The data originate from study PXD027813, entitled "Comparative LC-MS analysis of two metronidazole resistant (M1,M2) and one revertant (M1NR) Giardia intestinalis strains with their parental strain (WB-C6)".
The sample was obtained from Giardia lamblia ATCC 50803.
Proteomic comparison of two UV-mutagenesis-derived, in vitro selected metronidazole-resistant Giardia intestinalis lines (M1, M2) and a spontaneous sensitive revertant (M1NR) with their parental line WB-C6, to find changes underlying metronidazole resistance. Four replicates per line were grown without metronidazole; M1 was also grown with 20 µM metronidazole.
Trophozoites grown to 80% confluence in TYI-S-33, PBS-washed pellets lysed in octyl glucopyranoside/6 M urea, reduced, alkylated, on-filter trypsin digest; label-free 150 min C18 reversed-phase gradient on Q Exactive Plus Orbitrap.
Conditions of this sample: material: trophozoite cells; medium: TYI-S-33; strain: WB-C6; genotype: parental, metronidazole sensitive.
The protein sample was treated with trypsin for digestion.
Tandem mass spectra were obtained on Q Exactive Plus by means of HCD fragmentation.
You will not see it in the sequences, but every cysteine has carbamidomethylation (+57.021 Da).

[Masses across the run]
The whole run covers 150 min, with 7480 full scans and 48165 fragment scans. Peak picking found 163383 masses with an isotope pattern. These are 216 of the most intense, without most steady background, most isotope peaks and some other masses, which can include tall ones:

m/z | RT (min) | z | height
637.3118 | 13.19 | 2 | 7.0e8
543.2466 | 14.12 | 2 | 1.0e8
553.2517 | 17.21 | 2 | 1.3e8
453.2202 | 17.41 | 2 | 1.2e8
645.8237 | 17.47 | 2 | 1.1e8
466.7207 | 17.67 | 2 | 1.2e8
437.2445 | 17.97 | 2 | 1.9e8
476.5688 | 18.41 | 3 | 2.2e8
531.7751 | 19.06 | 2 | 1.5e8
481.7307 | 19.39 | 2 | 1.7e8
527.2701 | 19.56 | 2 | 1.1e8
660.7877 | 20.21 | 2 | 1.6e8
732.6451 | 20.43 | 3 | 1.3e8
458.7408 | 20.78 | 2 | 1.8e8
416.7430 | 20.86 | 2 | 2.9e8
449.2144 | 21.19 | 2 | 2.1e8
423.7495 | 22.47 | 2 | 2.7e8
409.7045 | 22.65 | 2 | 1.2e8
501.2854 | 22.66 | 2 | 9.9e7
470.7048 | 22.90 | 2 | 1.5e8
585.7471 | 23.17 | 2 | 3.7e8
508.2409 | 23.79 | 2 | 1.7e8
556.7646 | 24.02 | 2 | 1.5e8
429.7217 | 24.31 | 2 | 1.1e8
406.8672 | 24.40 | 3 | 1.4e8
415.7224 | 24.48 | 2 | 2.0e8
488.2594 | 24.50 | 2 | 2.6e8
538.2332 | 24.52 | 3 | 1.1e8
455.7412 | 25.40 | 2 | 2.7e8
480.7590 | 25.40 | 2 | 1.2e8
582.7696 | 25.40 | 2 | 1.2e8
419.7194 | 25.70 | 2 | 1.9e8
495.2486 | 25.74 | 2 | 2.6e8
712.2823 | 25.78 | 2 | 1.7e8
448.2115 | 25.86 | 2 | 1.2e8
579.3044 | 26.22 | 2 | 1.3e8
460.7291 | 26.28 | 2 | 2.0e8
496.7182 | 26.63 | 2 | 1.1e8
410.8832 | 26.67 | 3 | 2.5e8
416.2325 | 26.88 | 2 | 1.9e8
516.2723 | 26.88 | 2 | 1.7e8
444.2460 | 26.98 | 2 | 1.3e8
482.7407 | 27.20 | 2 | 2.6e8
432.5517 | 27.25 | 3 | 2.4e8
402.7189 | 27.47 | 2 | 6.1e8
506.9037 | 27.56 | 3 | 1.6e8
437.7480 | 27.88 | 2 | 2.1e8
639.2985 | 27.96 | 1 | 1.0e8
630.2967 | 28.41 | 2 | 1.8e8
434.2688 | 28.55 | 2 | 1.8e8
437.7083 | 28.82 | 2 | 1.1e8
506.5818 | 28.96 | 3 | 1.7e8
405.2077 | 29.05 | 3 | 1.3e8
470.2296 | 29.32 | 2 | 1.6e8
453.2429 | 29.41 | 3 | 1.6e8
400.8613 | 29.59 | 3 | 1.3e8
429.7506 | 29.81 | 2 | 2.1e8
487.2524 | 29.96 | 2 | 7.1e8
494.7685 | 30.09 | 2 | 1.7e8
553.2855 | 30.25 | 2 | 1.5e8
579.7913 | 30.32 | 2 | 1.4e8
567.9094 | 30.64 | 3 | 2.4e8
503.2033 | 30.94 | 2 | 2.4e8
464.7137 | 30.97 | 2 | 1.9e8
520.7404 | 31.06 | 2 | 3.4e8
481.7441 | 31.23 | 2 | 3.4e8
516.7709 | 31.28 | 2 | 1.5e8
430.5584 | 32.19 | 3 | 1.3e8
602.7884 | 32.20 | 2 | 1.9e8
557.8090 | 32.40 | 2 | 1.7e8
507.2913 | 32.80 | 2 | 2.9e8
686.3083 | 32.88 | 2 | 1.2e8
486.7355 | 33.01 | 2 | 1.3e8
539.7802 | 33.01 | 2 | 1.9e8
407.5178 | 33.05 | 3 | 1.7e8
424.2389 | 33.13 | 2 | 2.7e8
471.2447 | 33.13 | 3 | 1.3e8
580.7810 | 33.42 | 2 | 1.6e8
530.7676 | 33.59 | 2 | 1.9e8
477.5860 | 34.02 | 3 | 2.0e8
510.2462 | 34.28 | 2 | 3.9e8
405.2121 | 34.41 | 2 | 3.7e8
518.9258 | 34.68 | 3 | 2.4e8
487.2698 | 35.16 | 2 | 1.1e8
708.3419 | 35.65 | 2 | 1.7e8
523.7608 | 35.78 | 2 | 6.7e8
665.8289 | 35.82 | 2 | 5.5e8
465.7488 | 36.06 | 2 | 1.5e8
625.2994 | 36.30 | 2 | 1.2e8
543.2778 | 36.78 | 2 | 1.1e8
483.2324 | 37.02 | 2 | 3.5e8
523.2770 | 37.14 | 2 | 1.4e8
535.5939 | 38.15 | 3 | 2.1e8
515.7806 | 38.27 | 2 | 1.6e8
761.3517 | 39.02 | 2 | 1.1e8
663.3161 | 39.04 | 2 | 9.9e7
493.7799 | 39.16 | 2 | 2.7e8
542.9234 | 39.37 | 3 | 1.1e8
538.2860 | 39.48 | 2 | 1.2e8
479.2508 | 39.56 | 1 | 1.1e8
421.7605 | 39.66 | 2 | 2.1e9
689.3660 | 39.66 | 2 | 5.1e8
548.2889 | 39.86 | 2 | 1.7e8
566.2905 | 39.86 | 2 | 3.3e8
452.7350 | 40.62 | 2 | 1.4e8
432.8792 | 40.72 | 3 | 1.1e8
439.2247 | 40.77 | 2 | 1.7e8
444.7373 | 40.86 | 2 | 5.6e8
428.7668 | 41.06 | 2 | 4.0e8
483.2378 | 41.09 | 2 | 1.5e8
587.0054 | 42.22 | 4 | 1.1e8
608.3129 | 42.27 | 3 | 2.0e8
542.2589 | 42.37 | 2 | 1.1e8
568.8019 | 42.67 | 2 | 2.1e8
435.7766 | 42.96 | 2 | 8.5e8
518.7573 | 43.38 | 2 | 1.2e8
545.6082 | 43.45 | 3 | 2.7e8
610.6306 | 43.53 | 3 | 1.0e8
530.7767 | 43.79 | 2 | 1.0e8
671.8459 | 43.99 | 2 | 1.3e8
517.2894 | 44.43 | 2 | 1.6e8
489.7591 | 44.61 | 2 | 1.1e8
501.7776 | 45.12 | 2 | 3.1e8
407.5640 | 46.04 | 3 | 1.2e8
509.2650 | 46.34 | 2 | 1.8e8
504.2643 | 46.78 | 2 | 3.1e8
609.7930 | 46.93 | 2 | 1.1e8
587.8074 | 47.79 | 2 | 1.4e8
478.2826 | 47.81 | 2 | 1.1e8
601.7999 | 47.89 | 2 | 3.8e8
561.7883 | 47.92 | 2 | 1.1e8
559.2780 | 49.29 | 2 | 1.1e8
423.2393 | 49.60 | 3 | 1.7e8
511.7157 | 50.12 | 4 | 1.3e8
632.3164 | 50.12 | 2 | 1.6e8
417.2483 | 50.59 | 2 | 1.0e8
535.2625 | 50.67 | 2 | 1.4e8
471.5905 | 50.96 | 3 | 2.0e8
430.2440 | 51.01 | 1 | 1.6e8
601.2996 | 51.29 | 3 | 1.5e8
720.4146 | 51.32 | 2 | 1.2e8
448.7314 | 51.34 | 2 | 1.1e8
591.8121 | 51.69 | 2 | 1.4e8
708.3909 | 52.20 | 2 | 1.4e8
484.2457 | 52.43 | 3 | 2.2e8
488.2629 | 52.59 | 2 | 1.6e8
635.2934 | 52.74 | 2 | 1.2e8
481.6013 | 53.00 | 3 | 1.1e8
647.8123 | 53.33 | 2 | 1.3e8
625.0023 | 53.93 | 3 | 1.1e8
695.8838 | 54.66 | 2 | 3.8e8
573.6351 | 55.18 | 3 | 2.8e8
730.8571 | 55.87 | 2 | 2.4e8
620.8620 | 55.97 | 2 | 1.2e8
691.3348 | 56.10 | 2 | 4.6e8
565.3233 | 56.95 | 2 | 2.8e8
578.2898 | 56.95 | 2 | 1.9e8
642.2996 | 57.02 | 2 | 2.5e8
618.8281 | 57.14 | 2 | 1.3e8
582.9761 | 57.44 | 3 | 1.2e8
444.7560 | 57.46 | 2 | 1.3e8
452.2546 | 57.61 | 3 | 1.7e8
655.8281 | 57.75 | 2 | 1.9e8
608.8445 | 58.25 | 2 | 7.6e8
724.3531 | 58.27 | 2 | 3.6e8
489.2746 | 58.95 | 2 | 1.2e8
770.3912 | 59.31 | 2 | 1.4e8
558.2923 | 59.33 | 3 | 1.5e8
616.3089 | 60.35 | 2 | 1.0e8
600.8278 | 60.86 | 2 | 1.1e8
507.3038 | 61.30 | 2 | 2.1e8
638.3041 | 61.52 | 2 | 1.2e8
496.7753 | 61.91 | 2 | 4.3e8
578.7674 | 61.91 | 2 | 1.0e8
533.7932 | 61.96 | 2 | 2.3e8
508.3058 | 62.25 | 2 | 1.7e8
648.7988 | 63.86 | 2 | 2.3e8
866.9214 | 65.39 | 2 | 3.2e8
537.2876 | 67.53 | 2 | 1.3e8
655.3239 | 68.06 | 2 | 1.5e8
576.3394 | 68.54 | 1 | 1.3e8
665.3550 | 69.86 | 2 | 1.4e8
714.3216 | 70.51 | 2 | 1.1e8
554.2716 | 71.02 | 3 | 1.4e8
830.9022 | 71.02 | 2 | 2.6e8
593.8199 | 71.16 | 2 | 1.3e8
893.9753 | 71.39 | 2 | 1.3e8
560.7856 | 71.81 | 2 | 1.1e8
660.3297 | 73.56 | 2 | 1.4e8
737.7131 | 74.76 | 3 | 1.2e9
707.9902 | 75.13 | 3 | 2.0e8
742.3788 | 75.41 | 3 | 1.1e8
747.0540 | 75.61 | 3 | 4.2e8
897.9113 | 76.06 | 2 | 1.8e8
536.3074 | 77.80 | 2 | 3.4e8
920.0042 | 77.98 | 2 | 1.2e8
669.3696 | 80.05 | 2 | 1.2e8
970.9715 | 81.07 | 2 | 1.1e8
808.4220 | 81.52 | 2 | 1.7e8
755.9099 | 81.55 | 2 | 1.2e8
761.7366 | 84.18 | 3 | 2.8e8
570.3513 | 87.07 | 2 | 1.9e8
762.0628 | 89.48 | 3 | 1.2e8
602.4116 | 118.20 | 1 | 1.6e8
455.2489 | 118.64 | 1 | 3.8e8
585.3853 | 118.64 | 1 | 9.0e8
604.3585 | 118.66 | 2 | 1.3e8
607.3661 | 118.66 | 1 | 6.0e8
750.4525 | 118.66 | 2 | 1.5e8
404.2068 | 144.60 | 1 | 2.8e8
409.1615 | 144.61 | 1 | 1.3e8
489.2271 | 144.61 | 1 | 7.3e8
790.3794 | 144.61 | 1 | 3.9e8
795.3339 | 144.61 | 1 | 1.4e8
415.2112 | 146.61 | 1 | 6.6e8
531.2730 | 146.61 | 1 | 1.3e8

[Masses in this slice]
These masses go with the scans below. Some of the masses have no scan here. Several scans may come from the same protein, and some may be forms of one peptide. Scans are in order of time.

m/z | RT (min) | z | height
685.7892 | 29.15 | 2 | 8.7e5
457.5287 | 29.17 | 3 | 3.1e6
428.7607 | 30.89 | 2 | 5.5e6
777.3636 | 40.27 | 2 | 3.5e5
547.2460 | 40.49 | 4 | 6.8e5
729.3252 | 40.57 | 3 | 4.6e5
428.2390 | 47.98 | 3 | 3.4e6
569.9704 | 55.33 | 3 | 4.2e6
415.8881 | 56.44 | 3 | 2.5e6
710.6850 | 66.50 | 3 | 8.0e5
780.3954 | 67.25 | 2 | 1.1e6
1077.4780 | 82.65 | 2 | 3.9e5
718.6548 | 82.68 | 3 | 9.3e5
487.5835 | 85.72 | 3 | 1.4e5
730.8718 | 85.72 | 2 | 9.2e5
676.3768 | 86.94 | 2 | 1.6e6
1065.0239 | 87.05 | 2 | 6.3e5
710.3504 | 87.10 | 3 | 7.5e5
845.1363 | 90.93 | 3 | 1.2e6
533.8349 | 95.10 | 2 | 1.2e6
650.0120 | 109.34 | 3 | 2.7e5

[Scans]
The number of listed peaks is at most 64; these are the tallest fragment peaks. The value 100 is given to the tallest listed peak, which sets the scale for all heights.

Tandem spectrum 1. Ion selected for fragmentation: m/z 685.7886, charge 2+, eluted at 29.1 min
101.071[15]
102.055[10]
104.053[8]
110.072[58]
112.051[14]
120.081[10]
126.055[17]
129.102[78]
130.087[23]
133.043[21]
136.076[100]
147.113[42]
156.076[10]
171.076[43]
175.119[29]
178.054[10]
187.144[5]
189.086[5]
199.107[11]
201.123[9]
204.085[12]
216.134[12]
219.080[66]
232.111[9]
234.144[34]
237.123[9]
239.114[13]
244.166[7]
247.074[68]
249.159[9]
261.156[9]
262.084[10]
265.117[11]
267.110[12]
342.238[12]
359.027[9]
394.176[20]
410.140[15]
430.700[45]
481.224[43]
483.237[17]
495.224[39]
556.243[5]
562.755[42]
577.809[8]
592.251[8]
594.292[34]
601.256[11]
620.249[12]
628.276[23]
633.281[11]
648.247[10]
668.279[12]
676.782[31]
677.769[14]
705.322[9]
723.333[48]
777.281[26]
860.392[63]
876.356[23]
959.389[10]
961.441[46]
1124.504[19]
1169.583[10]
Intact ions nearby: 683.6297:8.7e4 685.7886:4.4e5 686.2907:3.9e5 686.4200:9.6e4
Possible identities: {"DMYTHEVTCSK": 0.99}
Protein: PX domain-containing protein (GL50803_0016596, A8B341)
Peak annotations: y(1) 147.113 | y(2) 234.144 | y(3) 394.176 | y(4) 495.224 | y(5) 594.292 | y(6) 723.333 | y(7) 860.392 | y(7)++ 430.700 | y(8) 961.441 | y(8)++ 481.224 | y(9) 1124.504 | y(9)++ 562.755 | y(10)++ 628.276 | b(2) 247.074 | b(3) 410.140 | b(5) 648.247 | b(6) 777.281 | b(7) 876.356 | y(1)-H2O 129.102 | y(1)-NH3 130.087 | y(2)-H2O 216.134 | y(6)-H2O 705.322 | b(8)-H2O 959.389 | a(2) 219.080 | a(5) 620.249 | prec-H2O++ 676.782 | int(VT) 201.123 | int(YT-CO) 237.123 | int(TH) 239.114 | int(TC) 262.084 | int(YT) 265.117 | int(HE) 267.110 | imm E 102.055 | imm M 104.053 | imm H 110.072 | imm C(cam) 133.043 | imm Y 136.076

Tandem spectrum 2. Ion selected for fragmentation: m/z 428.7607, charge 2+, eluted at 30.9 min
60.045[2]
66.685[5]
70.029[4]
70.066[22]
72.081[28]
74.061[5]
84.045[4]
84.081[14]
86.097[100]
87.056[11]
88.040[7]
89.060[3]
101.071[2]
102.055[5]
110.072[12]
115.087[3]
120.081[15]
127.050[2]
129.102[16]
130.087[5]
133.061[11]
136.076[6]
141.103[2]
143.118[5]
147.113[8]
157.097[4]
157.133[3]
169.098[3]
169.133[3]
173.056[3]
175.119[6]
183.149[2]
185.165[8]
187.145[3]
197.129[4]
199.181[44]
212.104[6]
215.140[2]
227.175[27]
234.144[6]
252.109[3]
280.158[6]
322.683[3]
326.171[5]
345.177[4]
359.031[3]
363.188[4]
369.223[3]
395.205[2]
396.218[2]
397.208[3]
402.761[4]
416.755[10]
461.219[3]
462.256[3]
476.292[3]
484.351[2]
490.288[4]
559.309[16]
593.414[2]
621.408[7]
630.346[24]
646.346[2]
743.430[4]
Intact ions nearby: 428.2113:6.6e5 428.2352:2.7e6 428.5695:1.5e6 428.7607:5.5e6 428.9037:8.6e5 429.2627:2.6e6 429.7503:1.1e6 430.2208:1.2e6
Possible identities: {"LLAPVESK": 0.99}
Protein: Kinase, NEK (GL50803_0015953, A8BGN5)
Peak annotations: y(1) 147.113 | y(2) 234.144 | y(3) 363.188 | y(4) 462.256 | y(5) 559.309 | y(5)++ 280.158 | y(6) 630.346 | y(7) 743.430 | b(2) 227.175 | y(1)-H2O 129.102 | y(1)-NH3 130.087 | y(3)-H2O 345.177 | a(2) 199.181 | int(AP-CO) 141.103 | int(AP) 169.098 | int(PV-CO) 169.133 | int(PV) 197.129 | int(PVE) 326.171 | int(APVE) 397.208 | imm S 60.045 | imm P 70.066 | imm V 72.081 | imm E-H2O 84.045 | imm K-NH3 84.081 | imm L/I 86.097 | imm E 102.055

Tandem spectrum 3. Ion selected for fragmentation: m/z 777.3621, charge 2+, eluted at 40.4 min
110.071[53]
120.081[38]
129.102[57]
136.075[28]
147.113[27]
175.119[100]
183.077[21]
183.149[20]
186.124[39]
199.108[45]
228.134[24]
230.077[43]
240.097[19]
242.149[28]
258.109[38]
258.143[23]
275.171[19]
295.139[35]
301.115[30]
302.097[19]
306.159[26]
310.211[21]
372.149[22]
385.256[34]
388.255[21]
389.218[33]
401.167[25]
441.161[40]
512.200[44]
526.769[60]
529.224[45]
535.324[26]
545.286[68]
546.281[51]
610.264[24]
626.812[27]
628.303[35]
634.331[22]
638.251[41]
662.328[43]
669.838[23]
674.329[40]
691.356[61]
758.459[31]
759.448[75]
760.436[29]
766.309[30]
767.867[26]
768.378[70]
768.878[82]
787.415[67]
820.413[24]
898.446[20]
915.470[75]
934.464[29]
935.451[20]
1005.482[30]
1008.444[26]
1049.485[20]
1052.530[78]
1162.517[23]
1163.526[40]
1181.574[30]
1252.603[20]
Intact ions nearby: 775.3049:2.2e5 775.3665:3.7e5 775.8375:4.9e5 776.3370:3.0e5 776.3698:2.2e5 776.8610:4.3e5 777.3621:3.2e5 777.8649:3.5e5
Possible identities: {"GGDAAEHQLECPLR via the M+1 peak": 0.99}
Protein: PX domain-containing protein (GL50803_0016596, A8B341)
Peak annotations: y(1) 175.119 | y(3) 385.256 | y(4) 545.286 | y(5) 674.329 | y(6) 787.415 | y(7) 915.470 | y(8) 1052.530 | y(8)++ 526.769 | y(9) 1181.574 | y(10) 1252.603 | y(10)++ 626.812 | y(11)++ 662.328 | b(3) 230.077 | b(4) 301.115 | b(5) 372.149 | b(7) 638.251 | b(8) 766.309 | b(10) 1008.444 | y(7)-NH3 898.446 | int(DAA) 258.109 | imm H 110.071

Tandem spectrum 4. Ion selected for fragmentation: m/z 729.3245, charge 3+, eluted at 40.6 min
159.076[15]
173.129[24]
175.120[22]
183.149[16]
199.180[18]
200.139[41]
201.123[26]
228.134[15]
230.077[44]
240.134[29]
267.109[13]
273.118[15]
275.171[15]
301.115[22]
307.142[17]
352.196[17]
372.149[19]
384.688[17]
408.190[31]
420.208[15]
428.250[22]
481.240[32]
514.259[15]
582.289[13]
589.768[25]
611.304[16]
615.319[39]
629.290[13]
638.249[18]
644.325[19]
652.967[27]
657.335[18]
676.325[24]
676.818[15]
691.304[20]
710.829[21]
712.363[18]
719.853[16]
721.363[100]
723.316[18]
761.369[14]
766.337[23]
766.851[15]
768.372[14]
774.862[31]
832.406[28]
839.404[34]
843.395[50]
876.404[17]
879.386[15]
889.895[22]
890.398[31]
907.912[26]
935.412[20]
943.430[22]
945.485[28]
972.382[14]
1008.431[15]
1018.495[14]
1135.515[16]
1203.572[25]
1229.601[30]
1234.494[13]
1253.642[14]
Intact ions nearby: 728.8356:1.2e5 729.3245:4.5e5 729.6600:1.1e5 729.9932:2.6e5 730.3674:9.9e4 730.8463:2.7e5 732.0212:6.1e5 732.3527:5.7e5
Possible identities: {"GGDAAEHQLECPLREDTCK": 0.99}
Protein: PX domain-containing protein (GL50803_0016596, A8B341)
Peak annotations: y(2) 307.142 | y(3) 408.190 | y(8) 1018.495 | y(9)++ 589.768 | y(11)++ 710.829 | y(12)++ 774.862 | y(13)++ 843.395 | y(14)++ 907.912 | y(15)++ 943.430 | y(16)+++ 652.967 | y(17)+++ 691.304 | b(3) 230.077 | b(4) 301.115 | b(5) 372.149 | b(7) 638.249 | b(9) 879.386 | b(10) 1008.431 | b(16)++ 889.895 | y(12)-NH3++ 766.337 | a(4) 273.118 | prec-H2O+++ 723.316 | int(LRED) 514.259 | int(PLREDT) 712.363 | b(16)++ iso1 890.398

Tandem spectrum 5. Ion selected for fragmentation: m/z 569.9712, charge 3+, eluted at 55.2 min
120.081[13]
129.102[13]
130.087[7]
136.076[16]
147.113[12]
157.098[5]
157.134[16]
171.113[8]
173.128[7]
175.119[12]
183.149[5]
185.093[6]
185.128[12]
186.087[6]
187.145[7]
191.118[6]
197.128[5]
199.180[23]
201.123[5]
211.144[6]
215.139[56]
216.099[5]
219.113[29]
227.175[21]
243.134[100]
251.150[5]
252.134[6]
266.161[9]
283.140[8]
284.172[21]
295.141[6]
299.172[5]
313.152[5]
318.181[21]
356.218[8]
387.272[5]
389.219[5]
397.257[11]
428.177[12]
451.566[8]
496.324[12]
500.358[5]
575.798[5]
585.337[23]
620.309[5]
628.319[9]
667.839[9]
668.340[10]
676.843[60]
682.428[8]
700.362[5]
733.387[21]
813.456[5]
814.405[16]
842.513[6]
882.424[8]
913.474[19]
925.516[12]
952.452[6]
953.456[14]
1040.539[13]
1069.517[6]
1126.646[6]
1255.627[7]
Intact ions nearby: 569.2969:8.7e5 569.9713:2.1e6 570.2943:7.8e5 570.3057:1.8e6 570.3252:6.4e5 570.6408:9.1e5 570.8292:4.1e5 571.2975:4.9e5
Possible identities: {"IELPSQDGGESVVIHK": 0.99}
Protein: PX domain-containing protein (GL50803_0016596, A8B341)
Peak annotations: y(1) 147.113 | y(2) 284.172 | y(3) 397.257 | y(4) 496.324 | y(6) 682.428 | y(9) 925.516 | y(10) 1040.539 | y(12) 1255.627 | y(12)++ 628.319 | y(13)++ 676.843 | y(13)+++ 451.566 | y(14)++ 733.387 | b(2) 243.134 | b(3) 356.218 | y(1)-H2O 129.102 | y(1)-NH3 130.087 | y(2)-H2O 266.161 | y(11)-H2O++ 575.798 | y(13)-H2O++ 667.839 | a(2) 215.139 | int(PS-CO) 157.098 | int(LP-CO) 183.149 | int(PS) 185.093 | int(LP) 211.144 | int(SQ) 216.099 | int(IH) 251.150 | int(PSQ-H2O) 295.141 | int(PSQ) 313.152 | int(PSQD) 428.177 | y(13)-H2O++ iso1 668.340

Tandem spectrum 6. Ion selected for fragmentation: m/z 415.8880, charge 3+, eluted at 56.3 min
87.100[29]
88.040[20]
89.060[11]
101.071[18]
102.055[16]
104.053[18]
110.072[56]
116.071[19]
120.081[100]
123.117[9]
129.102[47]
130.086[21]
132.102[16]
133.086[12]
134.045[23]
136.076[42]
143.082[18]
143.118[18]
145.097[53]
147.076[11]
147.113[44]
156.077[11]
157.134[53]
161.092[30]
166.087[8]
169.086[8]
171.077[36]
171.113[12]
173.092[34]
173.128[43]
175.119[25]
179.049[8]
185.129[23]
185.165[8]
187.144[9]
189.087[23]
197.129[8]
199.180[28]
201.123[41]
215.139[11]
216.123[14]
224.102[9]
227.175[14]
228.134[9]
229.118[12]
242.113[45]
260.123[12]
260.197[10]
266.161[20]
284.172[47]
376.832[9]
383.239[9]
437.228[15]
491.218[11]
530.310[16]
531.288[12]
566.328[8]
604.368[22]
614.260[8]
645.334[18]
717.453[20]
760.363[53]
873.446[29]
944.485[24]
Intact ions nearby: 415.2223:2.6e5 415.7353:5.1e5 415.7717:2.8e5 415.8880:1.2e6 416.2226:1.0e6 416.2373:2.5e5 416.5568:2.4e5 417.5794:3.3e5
Possible identities: {"ISTAIDDFVHK": 0.99}
Protein: GTPase SAR1 family protein (GL50803_008944, A8BB52)
Peak annotations: y(1) 147.113 | y(2) 284.172 | y(3) 383.239 | y(4) 530.310 | y(5) 645.334 | y(6) 760.363 | y(7) 873.446 | y(7)++ 437.228 | y(8) 944.485 | b(2) 201.123 | y(1)-H2O 129.102 | y(1)-NH3 130.086 | y(2)-H2O 266.161 | a(2) 173.128 | int(STA-H2O) 242.113 | int(STA) 260.123 | imm D 88.040 | imm H 110.072 | imm F 120.081

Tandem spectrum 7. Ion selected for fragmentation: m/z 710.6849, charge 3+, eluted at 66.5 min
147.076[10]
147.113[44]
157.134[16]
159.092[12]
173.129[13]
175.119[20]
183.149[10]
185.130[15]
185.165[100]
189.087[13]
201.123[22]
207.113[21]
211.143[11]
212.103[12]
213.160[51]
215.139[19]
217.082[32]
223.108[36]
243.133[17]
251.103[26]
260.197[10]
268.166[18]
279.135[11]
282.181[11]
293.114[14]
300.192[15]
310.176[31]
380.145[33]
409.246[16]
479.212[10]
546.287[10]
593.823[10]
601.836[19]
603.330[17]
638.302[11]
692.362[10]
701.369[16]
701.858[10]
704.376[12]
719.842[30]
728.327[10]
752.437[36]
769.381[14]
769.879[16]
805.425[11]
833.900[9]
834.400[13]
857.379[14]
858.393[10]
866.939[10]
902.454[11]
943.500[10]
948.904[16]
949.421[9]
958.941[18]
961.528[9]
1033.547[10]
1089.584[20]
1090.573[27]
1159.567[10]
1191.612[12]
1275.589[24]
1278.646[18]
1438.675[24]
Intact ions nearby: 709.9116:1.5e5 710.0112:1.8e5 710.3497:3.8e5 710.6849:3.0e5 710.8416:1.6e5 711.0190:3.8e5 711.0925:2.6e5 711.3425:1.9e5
Possible identities: {"VLSYEVCSTGSGHPFVVYK via the M+1 peak": 0.99}
Protein: PX domain-containing protein (GL50803_0016596, A8B341)
Peak annotations: y(1) 147.113 | y(2) 310.176 | y(3) 409.246 | y(6) 752.437 | y(9) 1033.547 | y(10) 1090.573 | y(11) 1191.612 | y(12) 1278.646 | y(13) 1438.675 | y(13)++ 719.842 | y(14)++ 769.381 | y(15)++ 833.900 | y(17)++ 958.941 | b(2) 213.160 | b(3) 300.192 | y(2)-NH3++ 147.076 | b(3)-H2O 282.181 | a(2) 185.165 | int(LS-CO) 173.129 | int(ST) 189.087 | int(LS) 201.123 | int(SY-CO) 223.108 | int(SY) 251.103 | int(YE) 293.114 | int(SYE) 380.145 | int(SYEV) 479.212 | y(14)++ iso1 769.879 | y(15)++ iso1 834.400

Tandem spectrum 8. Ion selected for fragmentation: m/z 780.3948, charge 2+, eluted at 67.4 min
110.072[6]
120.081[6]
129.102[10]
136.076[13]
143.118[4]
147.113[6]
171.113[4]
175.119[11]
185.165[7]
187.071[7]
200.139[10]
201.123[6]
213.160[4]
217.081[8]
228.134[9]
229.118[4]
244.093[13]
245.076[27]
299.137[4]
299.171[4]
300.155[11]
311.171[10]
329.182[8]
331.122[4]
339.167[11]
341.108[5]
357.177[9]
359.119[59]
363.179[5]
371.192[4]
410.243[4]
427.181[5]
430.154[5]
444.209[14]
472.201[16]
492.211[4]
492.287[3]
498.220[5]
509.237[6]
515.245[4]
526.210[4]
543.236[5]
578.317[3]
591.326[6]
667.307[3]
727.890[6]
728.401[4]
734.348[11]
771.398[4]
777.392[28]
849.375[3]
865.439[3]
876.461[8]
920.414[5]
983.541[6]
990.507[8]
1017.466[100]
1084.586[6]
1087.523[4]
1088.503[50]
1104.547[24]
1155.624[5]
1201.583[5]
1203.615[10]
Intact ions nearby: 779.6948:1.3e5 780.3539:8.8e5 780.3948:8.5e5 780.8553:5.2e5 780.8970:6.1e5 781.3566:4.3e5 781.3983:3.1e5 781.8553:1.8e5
Possible identities: {"EGGLVNNVGETALMR": 0.99}
Protein: Kinase, NEK (GL50803_0015953, A8BGN5)
Peak annotations: y(1) 175.119 | y(5) 591.326 | y(7) 777.392 | y(8) 876.461 | y(9) 990.507 | y(10) 1104.547 | y(11) 1203.615 | b(2) 187.071 | b(3) 244.093 | b(4) 357.177 | y(10)-NH3 1087.523 | b(4)-H2O 339.167 | b(7)-NH3 667.307 | a(4) 329.182 | prec-H2O++ 771.398 | int(GGL) 228.134

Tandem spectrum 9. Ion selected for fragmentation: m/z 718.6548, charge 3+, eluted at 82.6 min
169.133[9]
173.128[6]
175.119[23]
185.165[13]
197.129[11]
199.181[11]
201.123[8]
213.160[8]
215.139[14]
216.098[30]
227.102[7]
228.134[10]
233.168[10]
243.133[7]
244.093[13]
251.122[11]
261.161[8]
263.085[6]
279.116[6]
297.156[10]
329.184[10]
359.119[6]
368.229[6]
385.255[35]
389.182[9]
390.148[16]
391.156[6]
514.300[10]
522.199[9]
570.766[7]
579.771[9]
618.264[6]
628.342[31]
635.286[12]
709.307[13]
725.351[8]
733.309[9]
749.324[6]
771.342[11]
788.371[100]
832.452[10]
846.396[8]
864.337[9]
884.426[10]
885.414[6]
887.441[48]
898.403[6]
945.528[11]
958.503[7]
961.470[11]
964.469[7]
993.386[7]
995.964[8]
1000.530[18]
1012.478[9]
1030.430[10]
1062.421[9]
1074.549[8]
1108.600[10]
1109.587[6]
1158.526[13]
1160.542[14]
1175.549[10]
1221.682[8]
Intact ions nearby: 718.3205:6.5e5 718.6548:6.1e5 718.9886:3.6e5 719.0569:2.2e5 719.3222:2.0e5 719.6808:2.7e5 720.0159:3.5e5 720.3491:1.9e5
Possible identities: {"MFDQLNDECLVCNEPIR via the M+1 peak": 0.99}
Protein: PX domain-containing protein (GL50803_0016596, A8B341)
Peak annotations: y(1) 175.119 | y(3) 385.255 | y(4) 514.300 | y(5) 628.342 | y(6) 788.371 | y(7) 887.441 | y(8) 1000.530 | y(9) 1160.542 | b(2) 279.116 | b(4) 522.199 | b(5) 635.286 | b(6) 749.324 | b(8) 993.386 | y(3)-NH3 368.229 | y(6)-NH3 771.342 | b(5)-NH3 618.264 | a(2) 251.122 | int(LV-CO) 185.165 | int(LV) 213.160 | int(DQ-CO) 216.098 | int(EP) 227.102 | int(LN) 228.134 | int(DQ) 244.093 | int(NDE) 359.119

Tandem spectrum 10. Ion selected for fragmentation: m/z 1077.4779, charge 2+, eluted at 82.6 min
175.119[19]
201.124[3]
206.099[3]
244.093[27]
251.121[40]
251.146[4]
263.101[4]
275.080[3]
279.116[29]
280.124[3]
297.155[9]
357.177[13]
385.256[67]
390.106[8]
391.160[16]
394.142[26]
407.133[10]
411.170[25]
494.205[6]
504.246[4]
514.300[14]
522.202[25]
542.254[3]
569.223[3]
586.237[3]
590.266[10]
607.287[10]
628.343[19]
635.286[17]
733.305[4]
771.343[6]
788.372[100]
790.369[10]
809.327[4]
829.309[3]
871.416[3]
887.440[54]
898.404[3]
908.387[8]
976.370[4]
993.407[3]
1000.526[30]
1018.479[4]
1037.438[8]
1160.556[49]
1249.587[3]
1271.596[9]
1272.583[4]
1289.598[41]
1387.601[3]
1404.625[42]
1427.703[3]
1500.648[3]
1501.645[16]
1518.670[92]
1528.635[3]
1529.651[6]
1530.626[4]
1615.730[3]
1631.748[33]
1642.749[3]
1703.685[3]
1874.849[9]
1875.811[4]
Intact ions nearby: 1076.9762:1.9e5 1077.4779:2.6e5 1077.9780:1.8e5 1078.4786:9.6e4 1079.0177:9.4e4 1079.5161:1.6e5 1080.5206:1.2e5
Possible identities: {"MFDQLNDECLVCNEPIR via the M+1 peak": 0.99}
Protein: PX domain-containing protein (GL50803_0016596, A8B341)
Peak annotations: y(1) 175.119 | y(3) 385.256 | y(4) 514.300 | y(5) 628.343 | y(6) 788.372 | y(7) 887.440 | y(8) 1000.526 | y(9) 1160.556 | y(10) 1289.598 | y(11) 1404.625 | y(12) 1518.670 | y(13) 1631.748 | y(15) 1874.849 | b(2) 279.116 | b(3) 394.142 | b(4) 522.202 | b(5) 635.286 | b(8) 993.407 | y(6)-NH3 771.343 | y(10)-H2O 1271.596 | y(10)-NH3 1272.583 | y(11)-NH3 1387.601 | y(12)-H2O 1500.648 | y(12)-NH3 1501.645 | b(8)-NH3 976.370 | a(2) 251.121 | a(4) 494.205 | a(5) 607.287 | int(DQ) 244.093 | int(FD) 263.101 | int(CN) 275.080 | int(DQL) 357.177 | int(FDQ) 391.160 | int(FDQL) 504.246

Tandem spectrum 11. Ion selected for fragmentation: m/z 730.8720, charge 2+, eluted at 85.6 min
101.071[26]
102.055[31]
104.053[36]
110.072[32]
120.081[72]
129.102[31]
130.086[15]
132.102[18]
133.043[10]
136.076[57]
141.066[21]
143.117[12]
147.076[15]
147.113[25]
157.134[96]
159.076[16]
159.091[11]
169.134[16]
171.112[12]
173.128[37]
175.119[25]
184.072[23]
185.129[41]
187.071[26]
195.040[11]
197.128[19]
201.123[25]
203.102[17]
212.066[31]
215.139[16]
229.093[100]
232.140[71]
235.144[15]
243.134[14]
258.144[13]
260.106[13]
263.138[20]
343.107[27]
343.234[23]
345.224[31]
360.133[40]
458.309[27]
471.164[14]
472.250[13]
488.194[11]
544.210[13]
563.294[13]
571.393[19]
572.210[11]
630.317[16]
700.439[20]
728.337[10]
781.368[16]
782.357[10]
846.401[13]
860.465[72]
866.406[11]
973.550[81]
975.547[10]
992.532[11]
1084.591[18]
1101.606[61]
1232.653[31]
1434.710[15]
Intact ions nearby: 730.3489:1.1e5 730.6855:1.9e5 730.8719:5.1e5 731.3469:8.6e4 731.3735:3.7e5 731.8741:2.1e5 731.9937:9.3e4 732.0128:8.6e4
Possible identities: {"NNMQLCELLIGR": 0.99}
Protein: Kinase, NEK (GL50803_0015953, A8BGN5)
Peak annotations: y(1) 175.119 | y(2) 232.140 | y(3) 345.224 | y(4) 458.309 | y(5) 571.393 | y(6) 700.439 | y(7) 860.465 | y(8) 973.550 | y(9) 1101.606 | y(10) 1232.653 | b(2) 229.093 | b(3) 360.133 | b(4) 488.194 | y(9)-NH3 1084.591 | b(2)-NH3 212.066 | b(3)-NH3 343.107 | b(4)-NH3 471.164 | int(IG-CO) 143.117 | int(IG) 171.112 | int(EL-CO) 215.139 | int(EL) 243.134 | int(MQ) 260.106 | imm Q 101.071 | imm E 102.055 | imm M 104.053 | imm C(cam) 133.043

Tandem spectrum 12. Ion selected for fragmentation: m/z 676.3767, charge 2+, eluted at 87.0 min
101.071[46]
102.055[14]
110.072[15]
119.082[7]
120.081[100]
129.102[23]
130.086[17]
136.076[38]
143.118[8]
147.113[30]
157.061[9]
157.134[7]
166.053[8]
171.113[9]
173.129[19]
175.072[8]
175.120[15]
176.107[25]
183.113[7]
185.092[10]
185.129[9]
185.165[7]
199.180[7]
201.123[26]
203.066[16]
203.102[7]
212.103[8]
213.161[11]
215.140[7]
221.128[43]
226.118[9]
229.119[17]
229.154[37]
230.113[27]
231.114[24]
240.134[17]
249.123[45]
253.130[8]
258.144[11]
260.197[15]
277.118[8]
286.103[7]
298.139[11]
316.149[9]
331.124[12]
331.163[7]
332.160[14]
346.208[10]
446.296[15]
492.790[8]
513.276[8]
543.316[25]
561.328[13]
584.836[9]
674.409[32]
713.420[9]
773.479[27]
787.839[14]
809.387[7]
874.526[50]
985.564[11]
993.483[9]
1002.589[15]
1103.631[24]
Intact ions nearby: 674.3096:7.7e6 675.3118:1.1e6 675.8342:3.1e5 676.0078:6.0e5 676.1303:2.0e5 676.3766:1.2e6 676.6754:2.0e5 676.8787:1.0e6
Possible identities: {"FTTQTVLDSVLK": 0.99}
Protein: PX domain-containing protein (GL50803_0016596, A8B341)
Peak annotations: y(1) 147.113 | y(2) 260.197 | y(4) 446.296 | y(5) 561.328 | y(6) 674.409 | y(7) 773.479 | y(8) 874.526 | y(9) 1002.589 | y(10) 1103.631 | b(2) 249.123 | b(9) 993.483 | y(1)-H2O 129.102 | y(1)-NH3 130.086 | y(5)-H2O 543.316 | y(9)-NH3 985.564 | y(9)-H2O++ 492.790 | b(2)-H2O 231.114 | b(3)-H2O 332.160 | a(2) 221.128 | int(TV-CO) 173.129 | int(DS-CO) 175.072 | int(TV-H2O) 183.113 | int(TT-H2O) 185.092 | int(VL-CO) 185.165 | int(TV) 201.123 | int(DS) 203.066 | int(TT) 203.102 | int(TQ-H2O) 212.103 | int(VL) 213.161 | int(LD) 229.119 | int(TQ) 230.113 | int(LDS-H2O) 298.139 | int(LDS) 316.149 | int(TTQ) 331.163 | imm Q 101.071 | imm F 120.081

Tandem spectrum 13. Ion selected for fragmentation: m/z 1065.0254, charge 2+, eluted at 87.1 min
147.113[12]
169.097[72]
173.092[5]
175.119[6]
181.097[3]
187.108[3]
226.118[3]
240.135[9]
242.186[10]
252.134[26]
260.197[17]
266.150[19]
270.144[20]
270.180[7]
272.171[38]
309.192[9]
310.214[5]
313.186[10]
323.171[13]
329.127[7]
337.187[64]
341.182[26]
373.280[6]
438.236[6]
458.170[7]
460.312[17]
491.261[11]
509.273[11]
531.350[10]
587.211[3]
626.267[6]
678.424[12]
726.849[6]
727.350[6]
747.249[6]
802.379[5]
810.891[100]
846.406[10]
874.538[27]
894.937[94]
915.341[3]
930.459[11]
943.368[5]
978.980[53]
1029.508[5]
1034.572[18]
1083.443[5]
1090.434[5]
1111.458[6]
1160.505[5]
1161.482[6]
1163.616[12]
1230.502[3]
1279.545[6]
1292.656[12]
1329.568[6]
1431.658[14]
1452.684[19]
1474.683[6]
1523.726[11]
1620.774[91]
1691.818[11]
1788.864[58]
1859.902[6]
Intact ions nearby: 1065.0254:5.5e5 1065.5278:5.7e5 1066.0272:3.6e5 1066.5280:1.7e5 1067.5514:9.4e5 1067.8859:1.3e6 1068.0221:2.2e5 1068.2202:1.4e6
Possible identities: {"ATPAPAPACEECPVFASILK": 0.99}
Protein: PX domain-containing protein (GL50803_0016596, A8B341)
Peak annotations: y(1) 147.113 | y(2) 260.197 | y(3) 373.280 | y(4) 460.312 | y(5) 531.350 | y(6) 678.424 | y(8) 874.538 | y(9) 1034.572 | y(10) 1163.616 | y(11) 1292.656 | y(12) 1452.684 | y(12)++ 726.849 | y(13) 1523.726 | y(14) 1620.774 | y(14)++ 810.891 | y(15) 1691.818 | y(15)++ 846.406 | y(16) 1788.864 | y(16)++ 894.937 | y(17) 1859.902 | y(17)++ 930.459 | y(18)++ 978.980 | y(19)++ 1029.508 | b(2) 173.092 | b(3) 270.144 | b(4) 341.182 | b(5) 438.236 | b(6) 509.273 | y(2)-H2O 242.186 | y(14)-NH3++ 802.379 | b(3)-H2O 252.134 | b(4)-H2O 323.171 | b(6)-H2O 491.261 | a(4) 313.186 | int(PA) 169.097 | int(APA) 240.135 | int(PAP) 266.150 | int(PAC) 329.127 | int(PAPA) 337.187 | int(PACE) 458.170 | int(PACEE) 587.211 | int(PACEEC) 747.249 | y(12)++ iso1 727.350

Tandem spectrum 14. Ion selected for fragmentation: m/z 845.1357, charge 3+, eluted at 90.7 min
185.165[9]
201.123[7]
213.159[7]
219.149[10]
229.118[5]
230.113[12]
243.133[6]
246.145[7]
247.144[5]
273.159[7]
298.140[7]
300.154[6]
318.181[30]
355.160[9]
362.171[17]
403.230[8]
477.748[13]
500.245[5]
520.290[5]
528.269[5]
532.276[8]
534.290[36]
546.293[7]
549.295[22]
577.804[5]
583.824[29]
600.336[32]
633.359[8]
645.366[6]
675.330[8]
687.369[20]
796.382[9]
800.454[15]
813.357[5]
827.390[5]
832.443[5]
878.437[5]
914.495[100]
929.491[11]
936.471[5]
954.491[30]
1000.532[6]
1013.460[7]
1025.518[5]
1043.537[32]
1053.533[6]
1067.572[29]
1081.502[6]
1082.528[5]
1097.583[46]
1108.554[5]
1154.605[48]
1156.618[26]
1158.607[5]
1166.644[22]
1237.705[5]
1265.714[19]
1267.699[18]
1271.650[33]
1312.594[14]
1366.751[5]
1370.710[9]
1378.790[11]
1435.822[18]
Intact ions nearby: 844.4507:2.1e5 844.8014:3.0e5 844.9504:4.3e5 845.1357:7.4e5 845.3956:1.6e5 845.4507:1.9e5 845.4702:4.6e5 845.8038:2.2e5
Possible identities: {"ELLRDPTEIVVIGPAELSPEQVK via the M+1 peak": 0.99}
Protein: PX domain-containing protein (GL50803_0016596, A8B341)
Peak annotations: y(5) 600.336 | y(6) 687.369 | y(7) 800.454 | y(8) 929.491 | y(9) 1000.532 | y(10) 1097.583 | y(10)++ 549.295 | y(11) 1154.605 | y(11)++ 577.804 | y(12) 1267.699 | y(13) 1366.751 | b(2) 243.133 | b(8) 954.491 | b(8)++ 477.748 | b(9) 1067.572 | b(9)++ 534.290 | b(10) 1166.644 | b(10)++ 583.824 | b(11) 1265.714 | b(11)++ 633.359 | b(12) 1378.790 | b(13) 1435.822 | b(8)-H2O 936.471 | int(IV-CO) 185.165 | int(LS) 201.123 | int(IV) 213.159 | int(PAE) 298.140 | int(PEQ) 355.160

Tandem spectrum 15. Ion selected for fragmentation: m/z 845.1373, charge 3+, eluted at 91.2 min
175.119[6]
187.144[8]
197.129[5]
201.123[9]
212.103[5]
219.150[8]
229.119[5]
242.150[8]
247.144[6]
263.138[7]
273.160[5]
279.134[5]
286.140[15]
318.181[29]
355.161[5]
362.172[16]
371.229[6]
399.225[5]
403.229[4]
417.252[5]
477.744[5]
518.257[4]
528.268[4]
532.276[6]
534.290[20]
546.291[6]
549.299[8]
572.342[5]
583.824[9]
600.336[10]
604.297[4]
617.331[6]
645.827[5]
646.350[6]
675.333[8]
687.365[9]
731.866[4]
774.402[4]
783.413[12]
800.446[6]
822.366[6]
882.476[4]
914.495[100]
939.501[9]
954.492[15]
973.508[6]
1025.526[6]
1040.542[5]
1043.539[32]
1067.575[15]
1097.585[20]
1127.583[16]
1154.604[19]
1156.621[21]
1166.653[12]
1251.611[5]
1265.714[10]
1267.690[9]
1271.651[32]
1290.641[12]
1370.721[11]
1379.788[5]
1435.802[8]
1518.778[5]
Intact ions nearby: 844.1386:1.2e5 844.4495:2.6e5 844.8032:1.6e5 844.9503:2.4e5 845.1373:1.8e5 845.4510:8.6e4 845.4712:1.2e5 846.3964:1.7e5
Possible identities: {"ELLRDPTEIVVIGPAELSPEQVK via the M+1 peak": 0.90}
Protein: PX domain-containing protein (GL50803_0016596, A8B341)
Peak annotations: y(5) 600.336 | y(6) 687.365 | y(7) 800.446 | y(10) 1097.585 | y(10)++ 549.299 | y(11) 1154.604 | y(12) 1267.690 | b(8) 954.492 | b(8)++ 477.744 | b(9) 1067.575 | b(9)++ 534.290 | b(10) 1166.653 | b(10)++ 583.824 | b(11) 1265.714 | b(13) 1435.802 | y(7)-NH3 783.413 | int(PEQ) 355.161

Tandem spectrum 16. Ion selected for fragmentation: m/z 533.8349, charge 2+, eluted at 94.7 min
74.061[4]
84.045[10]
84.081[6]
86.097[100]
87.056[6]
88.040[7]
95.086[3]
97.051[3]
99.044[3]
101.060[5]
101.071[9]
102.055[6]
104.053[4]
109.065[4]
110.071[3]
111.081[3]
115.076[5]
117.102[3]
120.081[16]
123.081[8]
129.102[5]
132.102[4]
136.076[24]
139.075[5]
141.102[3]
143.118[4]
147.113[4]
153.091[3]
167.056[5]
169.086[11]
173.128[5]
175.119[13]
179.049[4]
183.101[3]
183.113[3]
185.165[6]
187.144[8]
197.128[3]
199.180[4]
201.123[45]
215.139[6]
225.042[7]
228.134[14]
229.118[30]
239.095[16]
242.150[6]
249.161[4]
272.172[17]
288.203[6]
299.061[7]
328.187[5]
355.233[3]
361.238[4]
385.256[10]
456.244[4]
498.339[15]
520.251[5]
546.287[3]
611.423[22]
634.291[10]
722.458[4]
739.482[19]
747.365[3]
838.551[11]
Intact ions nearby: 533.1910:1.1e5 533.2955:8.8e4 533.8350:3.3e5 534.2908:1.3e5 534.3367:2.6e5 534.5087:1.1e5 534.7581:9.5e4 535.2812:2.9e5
Possible identities: {"DIVQLLIPR": 0.99}
Protein: Kinase, NEK (GL50803_0015953, A8BGN5)
Peak annotations: y(1) 175.119 | y(2) 272.172 | y(3) 385.256 | y(4) 498.339 | y(5) 611.423 | y(6) 739.482 | y(7) 838.551 | b(2) 229.118 | b(3) 328.187 | b(4) 456.244 | y(6)-NH3 722.458 | a(1) 88.040 | a(2) 201.123 | int(VQ) 228.134 | int(QL) 242.150 | int(QLL) 355.233 | imm Q-NH3 84.045 | imm L/I 86.097 | imm Q 101.071

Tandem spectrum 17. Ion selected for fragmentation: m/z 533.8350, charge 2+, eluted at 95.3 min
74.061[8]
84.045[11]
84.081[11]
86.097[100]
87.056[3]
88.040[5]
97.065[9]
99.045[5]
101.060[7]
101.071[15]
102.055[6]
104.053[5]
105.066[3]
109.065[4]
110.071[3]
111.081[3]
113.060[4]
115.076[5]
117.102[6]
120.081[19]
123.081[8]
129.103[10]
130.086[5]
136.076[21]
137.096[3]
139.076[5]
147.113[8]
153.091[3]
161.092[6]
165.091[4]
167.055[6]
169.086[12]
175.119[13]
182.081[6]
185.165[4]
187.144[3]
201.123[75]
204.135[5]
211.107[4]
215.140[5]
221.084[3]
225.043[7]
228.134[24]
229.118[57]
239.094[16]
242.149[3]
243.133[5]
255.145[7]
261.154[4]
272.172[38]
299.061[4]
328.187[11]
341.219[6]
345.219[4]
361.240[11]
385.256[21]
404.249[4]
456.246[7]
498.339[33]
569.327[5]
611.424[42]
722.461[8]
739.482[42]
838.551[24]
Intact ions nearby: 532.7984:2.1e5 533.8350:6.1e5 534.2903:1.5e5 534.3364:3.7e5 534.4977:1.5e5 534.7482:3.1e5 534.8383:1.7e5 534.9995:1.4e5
Same precursor as scan 16. Shared peaks include that scan's b(4), y(1), y(2), y(3), y(4), y(5), y(6) and y(7).
Possible identities: {"DIVQLLIPR": 0.99}
Protein: Kinase, NEK (GL50803_0015953, A8BGN5)
Peak annotations: y(1) 175.119 | y(2) 272.172 | y(3) 385.256 | y(4) 498.339 | y(5) 611.424 | y(6) 739.482 | y(7) 838.551 | b(2) 229.118 | b(3) 328.187 | b(4) 456.246 | b(5) 569.327 | y(2)-NH3 255.145 | y(6)-NH3 722.461 | b(2)-H2O 211.107 | a(1) 88.040 | a(2) 201.123 | int(VQ) 228.134 | int(QL) 242.149 | int(IVQ) 341.219 | imm Q-NH3 84.045 | imm L/I 86.097 | imm Q 101.071

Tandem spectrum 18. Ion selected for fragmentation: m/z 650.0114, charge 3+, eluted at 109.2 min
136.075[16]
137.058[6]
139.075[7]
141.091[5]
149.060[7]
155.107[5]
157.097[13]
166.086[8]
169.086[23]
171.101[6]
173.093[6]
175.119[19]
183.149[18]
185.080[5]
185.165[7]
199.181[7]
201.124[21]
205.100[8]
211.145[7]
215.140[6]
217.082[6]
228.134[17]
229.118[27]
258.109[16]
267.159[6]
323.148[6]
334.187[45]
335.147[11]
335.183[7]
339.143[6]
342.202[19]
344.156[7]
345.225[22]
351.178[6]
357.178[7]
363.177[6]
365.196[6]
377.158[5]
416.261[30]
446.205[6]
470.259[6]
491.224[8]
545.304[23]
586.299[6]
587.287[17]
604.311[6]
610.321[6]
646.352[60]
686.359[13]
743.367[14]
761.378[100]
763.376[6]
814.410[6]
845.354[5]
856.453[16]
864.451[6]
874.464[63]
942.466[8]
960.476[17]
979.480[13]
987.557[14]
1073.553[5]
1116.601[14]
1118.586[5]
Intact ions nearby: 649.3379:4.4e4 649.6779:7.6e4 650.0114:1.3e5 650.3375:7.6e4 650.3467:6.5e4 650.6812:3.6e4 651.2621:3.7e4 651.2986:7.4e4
Possible identities: {"AGNTFIVQELLDTEAGIR via the M+1 peak": 0.99}
Protein: Kinase, NEK (GL50803_0015953, A8BGN5)
Peak annotations: y(1) 175.119 | y(3) 345.225 | y(4) 416.261 | y(5) 545.304 | y(6) 646.352 | y(7) 761.378 | y(8) 874.464 | y(9) 987.557 | y(10) 1116.601 | b(4) 344.156 | b(5) 491.224 | b(6) 604.311 | b(9) 960.476 | b(10) 1073.553 | y(7)-H2O 743.367 | y(8)-H2O 856.453 | b(6)-H2O 586.299 | b(6)-NH3 587.287 | b(7)-NH3 686.359 | b(8)-NH3 814.410 | b(9)-H2O 942.466 | int(LD-CO) 201.124 | int(DT) 217.082 | int(VQ) 228.134 | int(LD) 229.118 | int(QE) 258.109 | int(LLD) 342.202 | int(VQE) 357.178 | int(IVQE) 470.259

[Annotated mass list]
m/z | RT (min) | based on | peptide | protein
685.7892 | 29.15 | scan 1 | DMYTHEVTCSK | PX domain-containing protein (A8B341)
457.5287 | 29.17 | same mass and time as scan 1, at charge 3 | DMYTHEVTCSK | PX domain-containing protein (A8B341)
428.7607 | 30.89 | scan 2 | LLAPVESK | Kinase, NEK (A8BGN5)
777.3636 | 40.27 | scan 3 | GGDAAEHQLECPLR via the M+1 peak | PX domain-containing protein (A8B341)
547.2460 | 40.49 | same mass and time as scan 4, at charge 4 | GGDAAEHQLECPLREDTCK | PX domain-containing protein (A8B341)
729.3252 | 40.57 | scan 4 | GGDAAEHQLECPLREDTCK | PX domain-containing protein (A8B341)
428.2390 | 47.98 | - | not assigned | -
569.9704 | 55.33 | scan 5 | IELPSQDGGESVVIHK | PX domain-containing protein (A8B341)
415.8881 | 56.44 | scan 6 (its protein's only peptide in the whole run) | ISTAIDDFVHK | GTPase SAR1 family protein (A8BB52) (rests on one peptide)
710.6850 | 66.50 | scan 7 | VLSYEVCSTGSGHPFVVYK via the M+1 peak | PX domain-containing protein (A8B341)
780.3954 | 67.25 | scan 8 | EGGLVNNVGETALMR | Kinase, NEK (A8BGN5)
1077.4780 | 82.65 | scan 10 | MFDQLNDECLVCNEPIR via the M+1 peak | PX domain-containing protein (A8B341)
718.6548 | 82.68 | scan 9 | MFDQLNDECLVCNEPIR via the M+1 peak | PX domain-containing protein (A8B341)
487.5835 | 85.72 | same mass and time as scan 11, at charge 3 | NNMQLCELLIGR | Kinase, NEK (A8BGN5)
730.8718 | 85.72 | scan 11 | NNMQLCELLIGR | Kinase, NEK (A8BGN5)
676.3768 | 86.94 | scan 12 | FTTQTVLDSVLK | PX domain-containing protein (A8B341)
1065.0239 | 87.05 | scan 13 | ATPAPAPACEECPVFASILK | PX domain-containing protein (A8B341)
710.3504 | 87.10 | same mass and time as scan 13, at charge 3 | ATPAPAPACEECPVFASILK | PX domain-containing protein (A8B341)
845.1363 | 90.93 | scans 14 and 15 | ELLRDPTEIVVIGPAELSPEQVK via the M+1 peak | PX domain-containing protein (A8B341)
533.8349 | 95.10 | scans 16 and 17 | DIVQLLIPR | Kinase, NEK (A8BGN5)
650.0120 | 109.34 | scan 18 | AGNTFIVQELLDTEAGIR via the M+1 peak | Kinase, NEK (A8BGN5)

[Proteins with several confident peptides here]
- Scans 1, 3, 4, 5, 7, 9, 10, 12, 13, 14 and 15: 9 peptides of PX domain-containing protein (GL50803_0016596, A8B341). These scans cover residues 5-16, 104-120, 148-167, 241-259, 303-313, 423-445 and 480-514 of its 599 residues.
- Scans 2, 8, 11, 16, 17 and 18: 5 peptides of Kinase, NEK (GL50803_0015953, A8BGN5). These scans cover residues 870-884, 888-905, 951-962, 1016-1024 and 1051-1058 of its 1117 residues.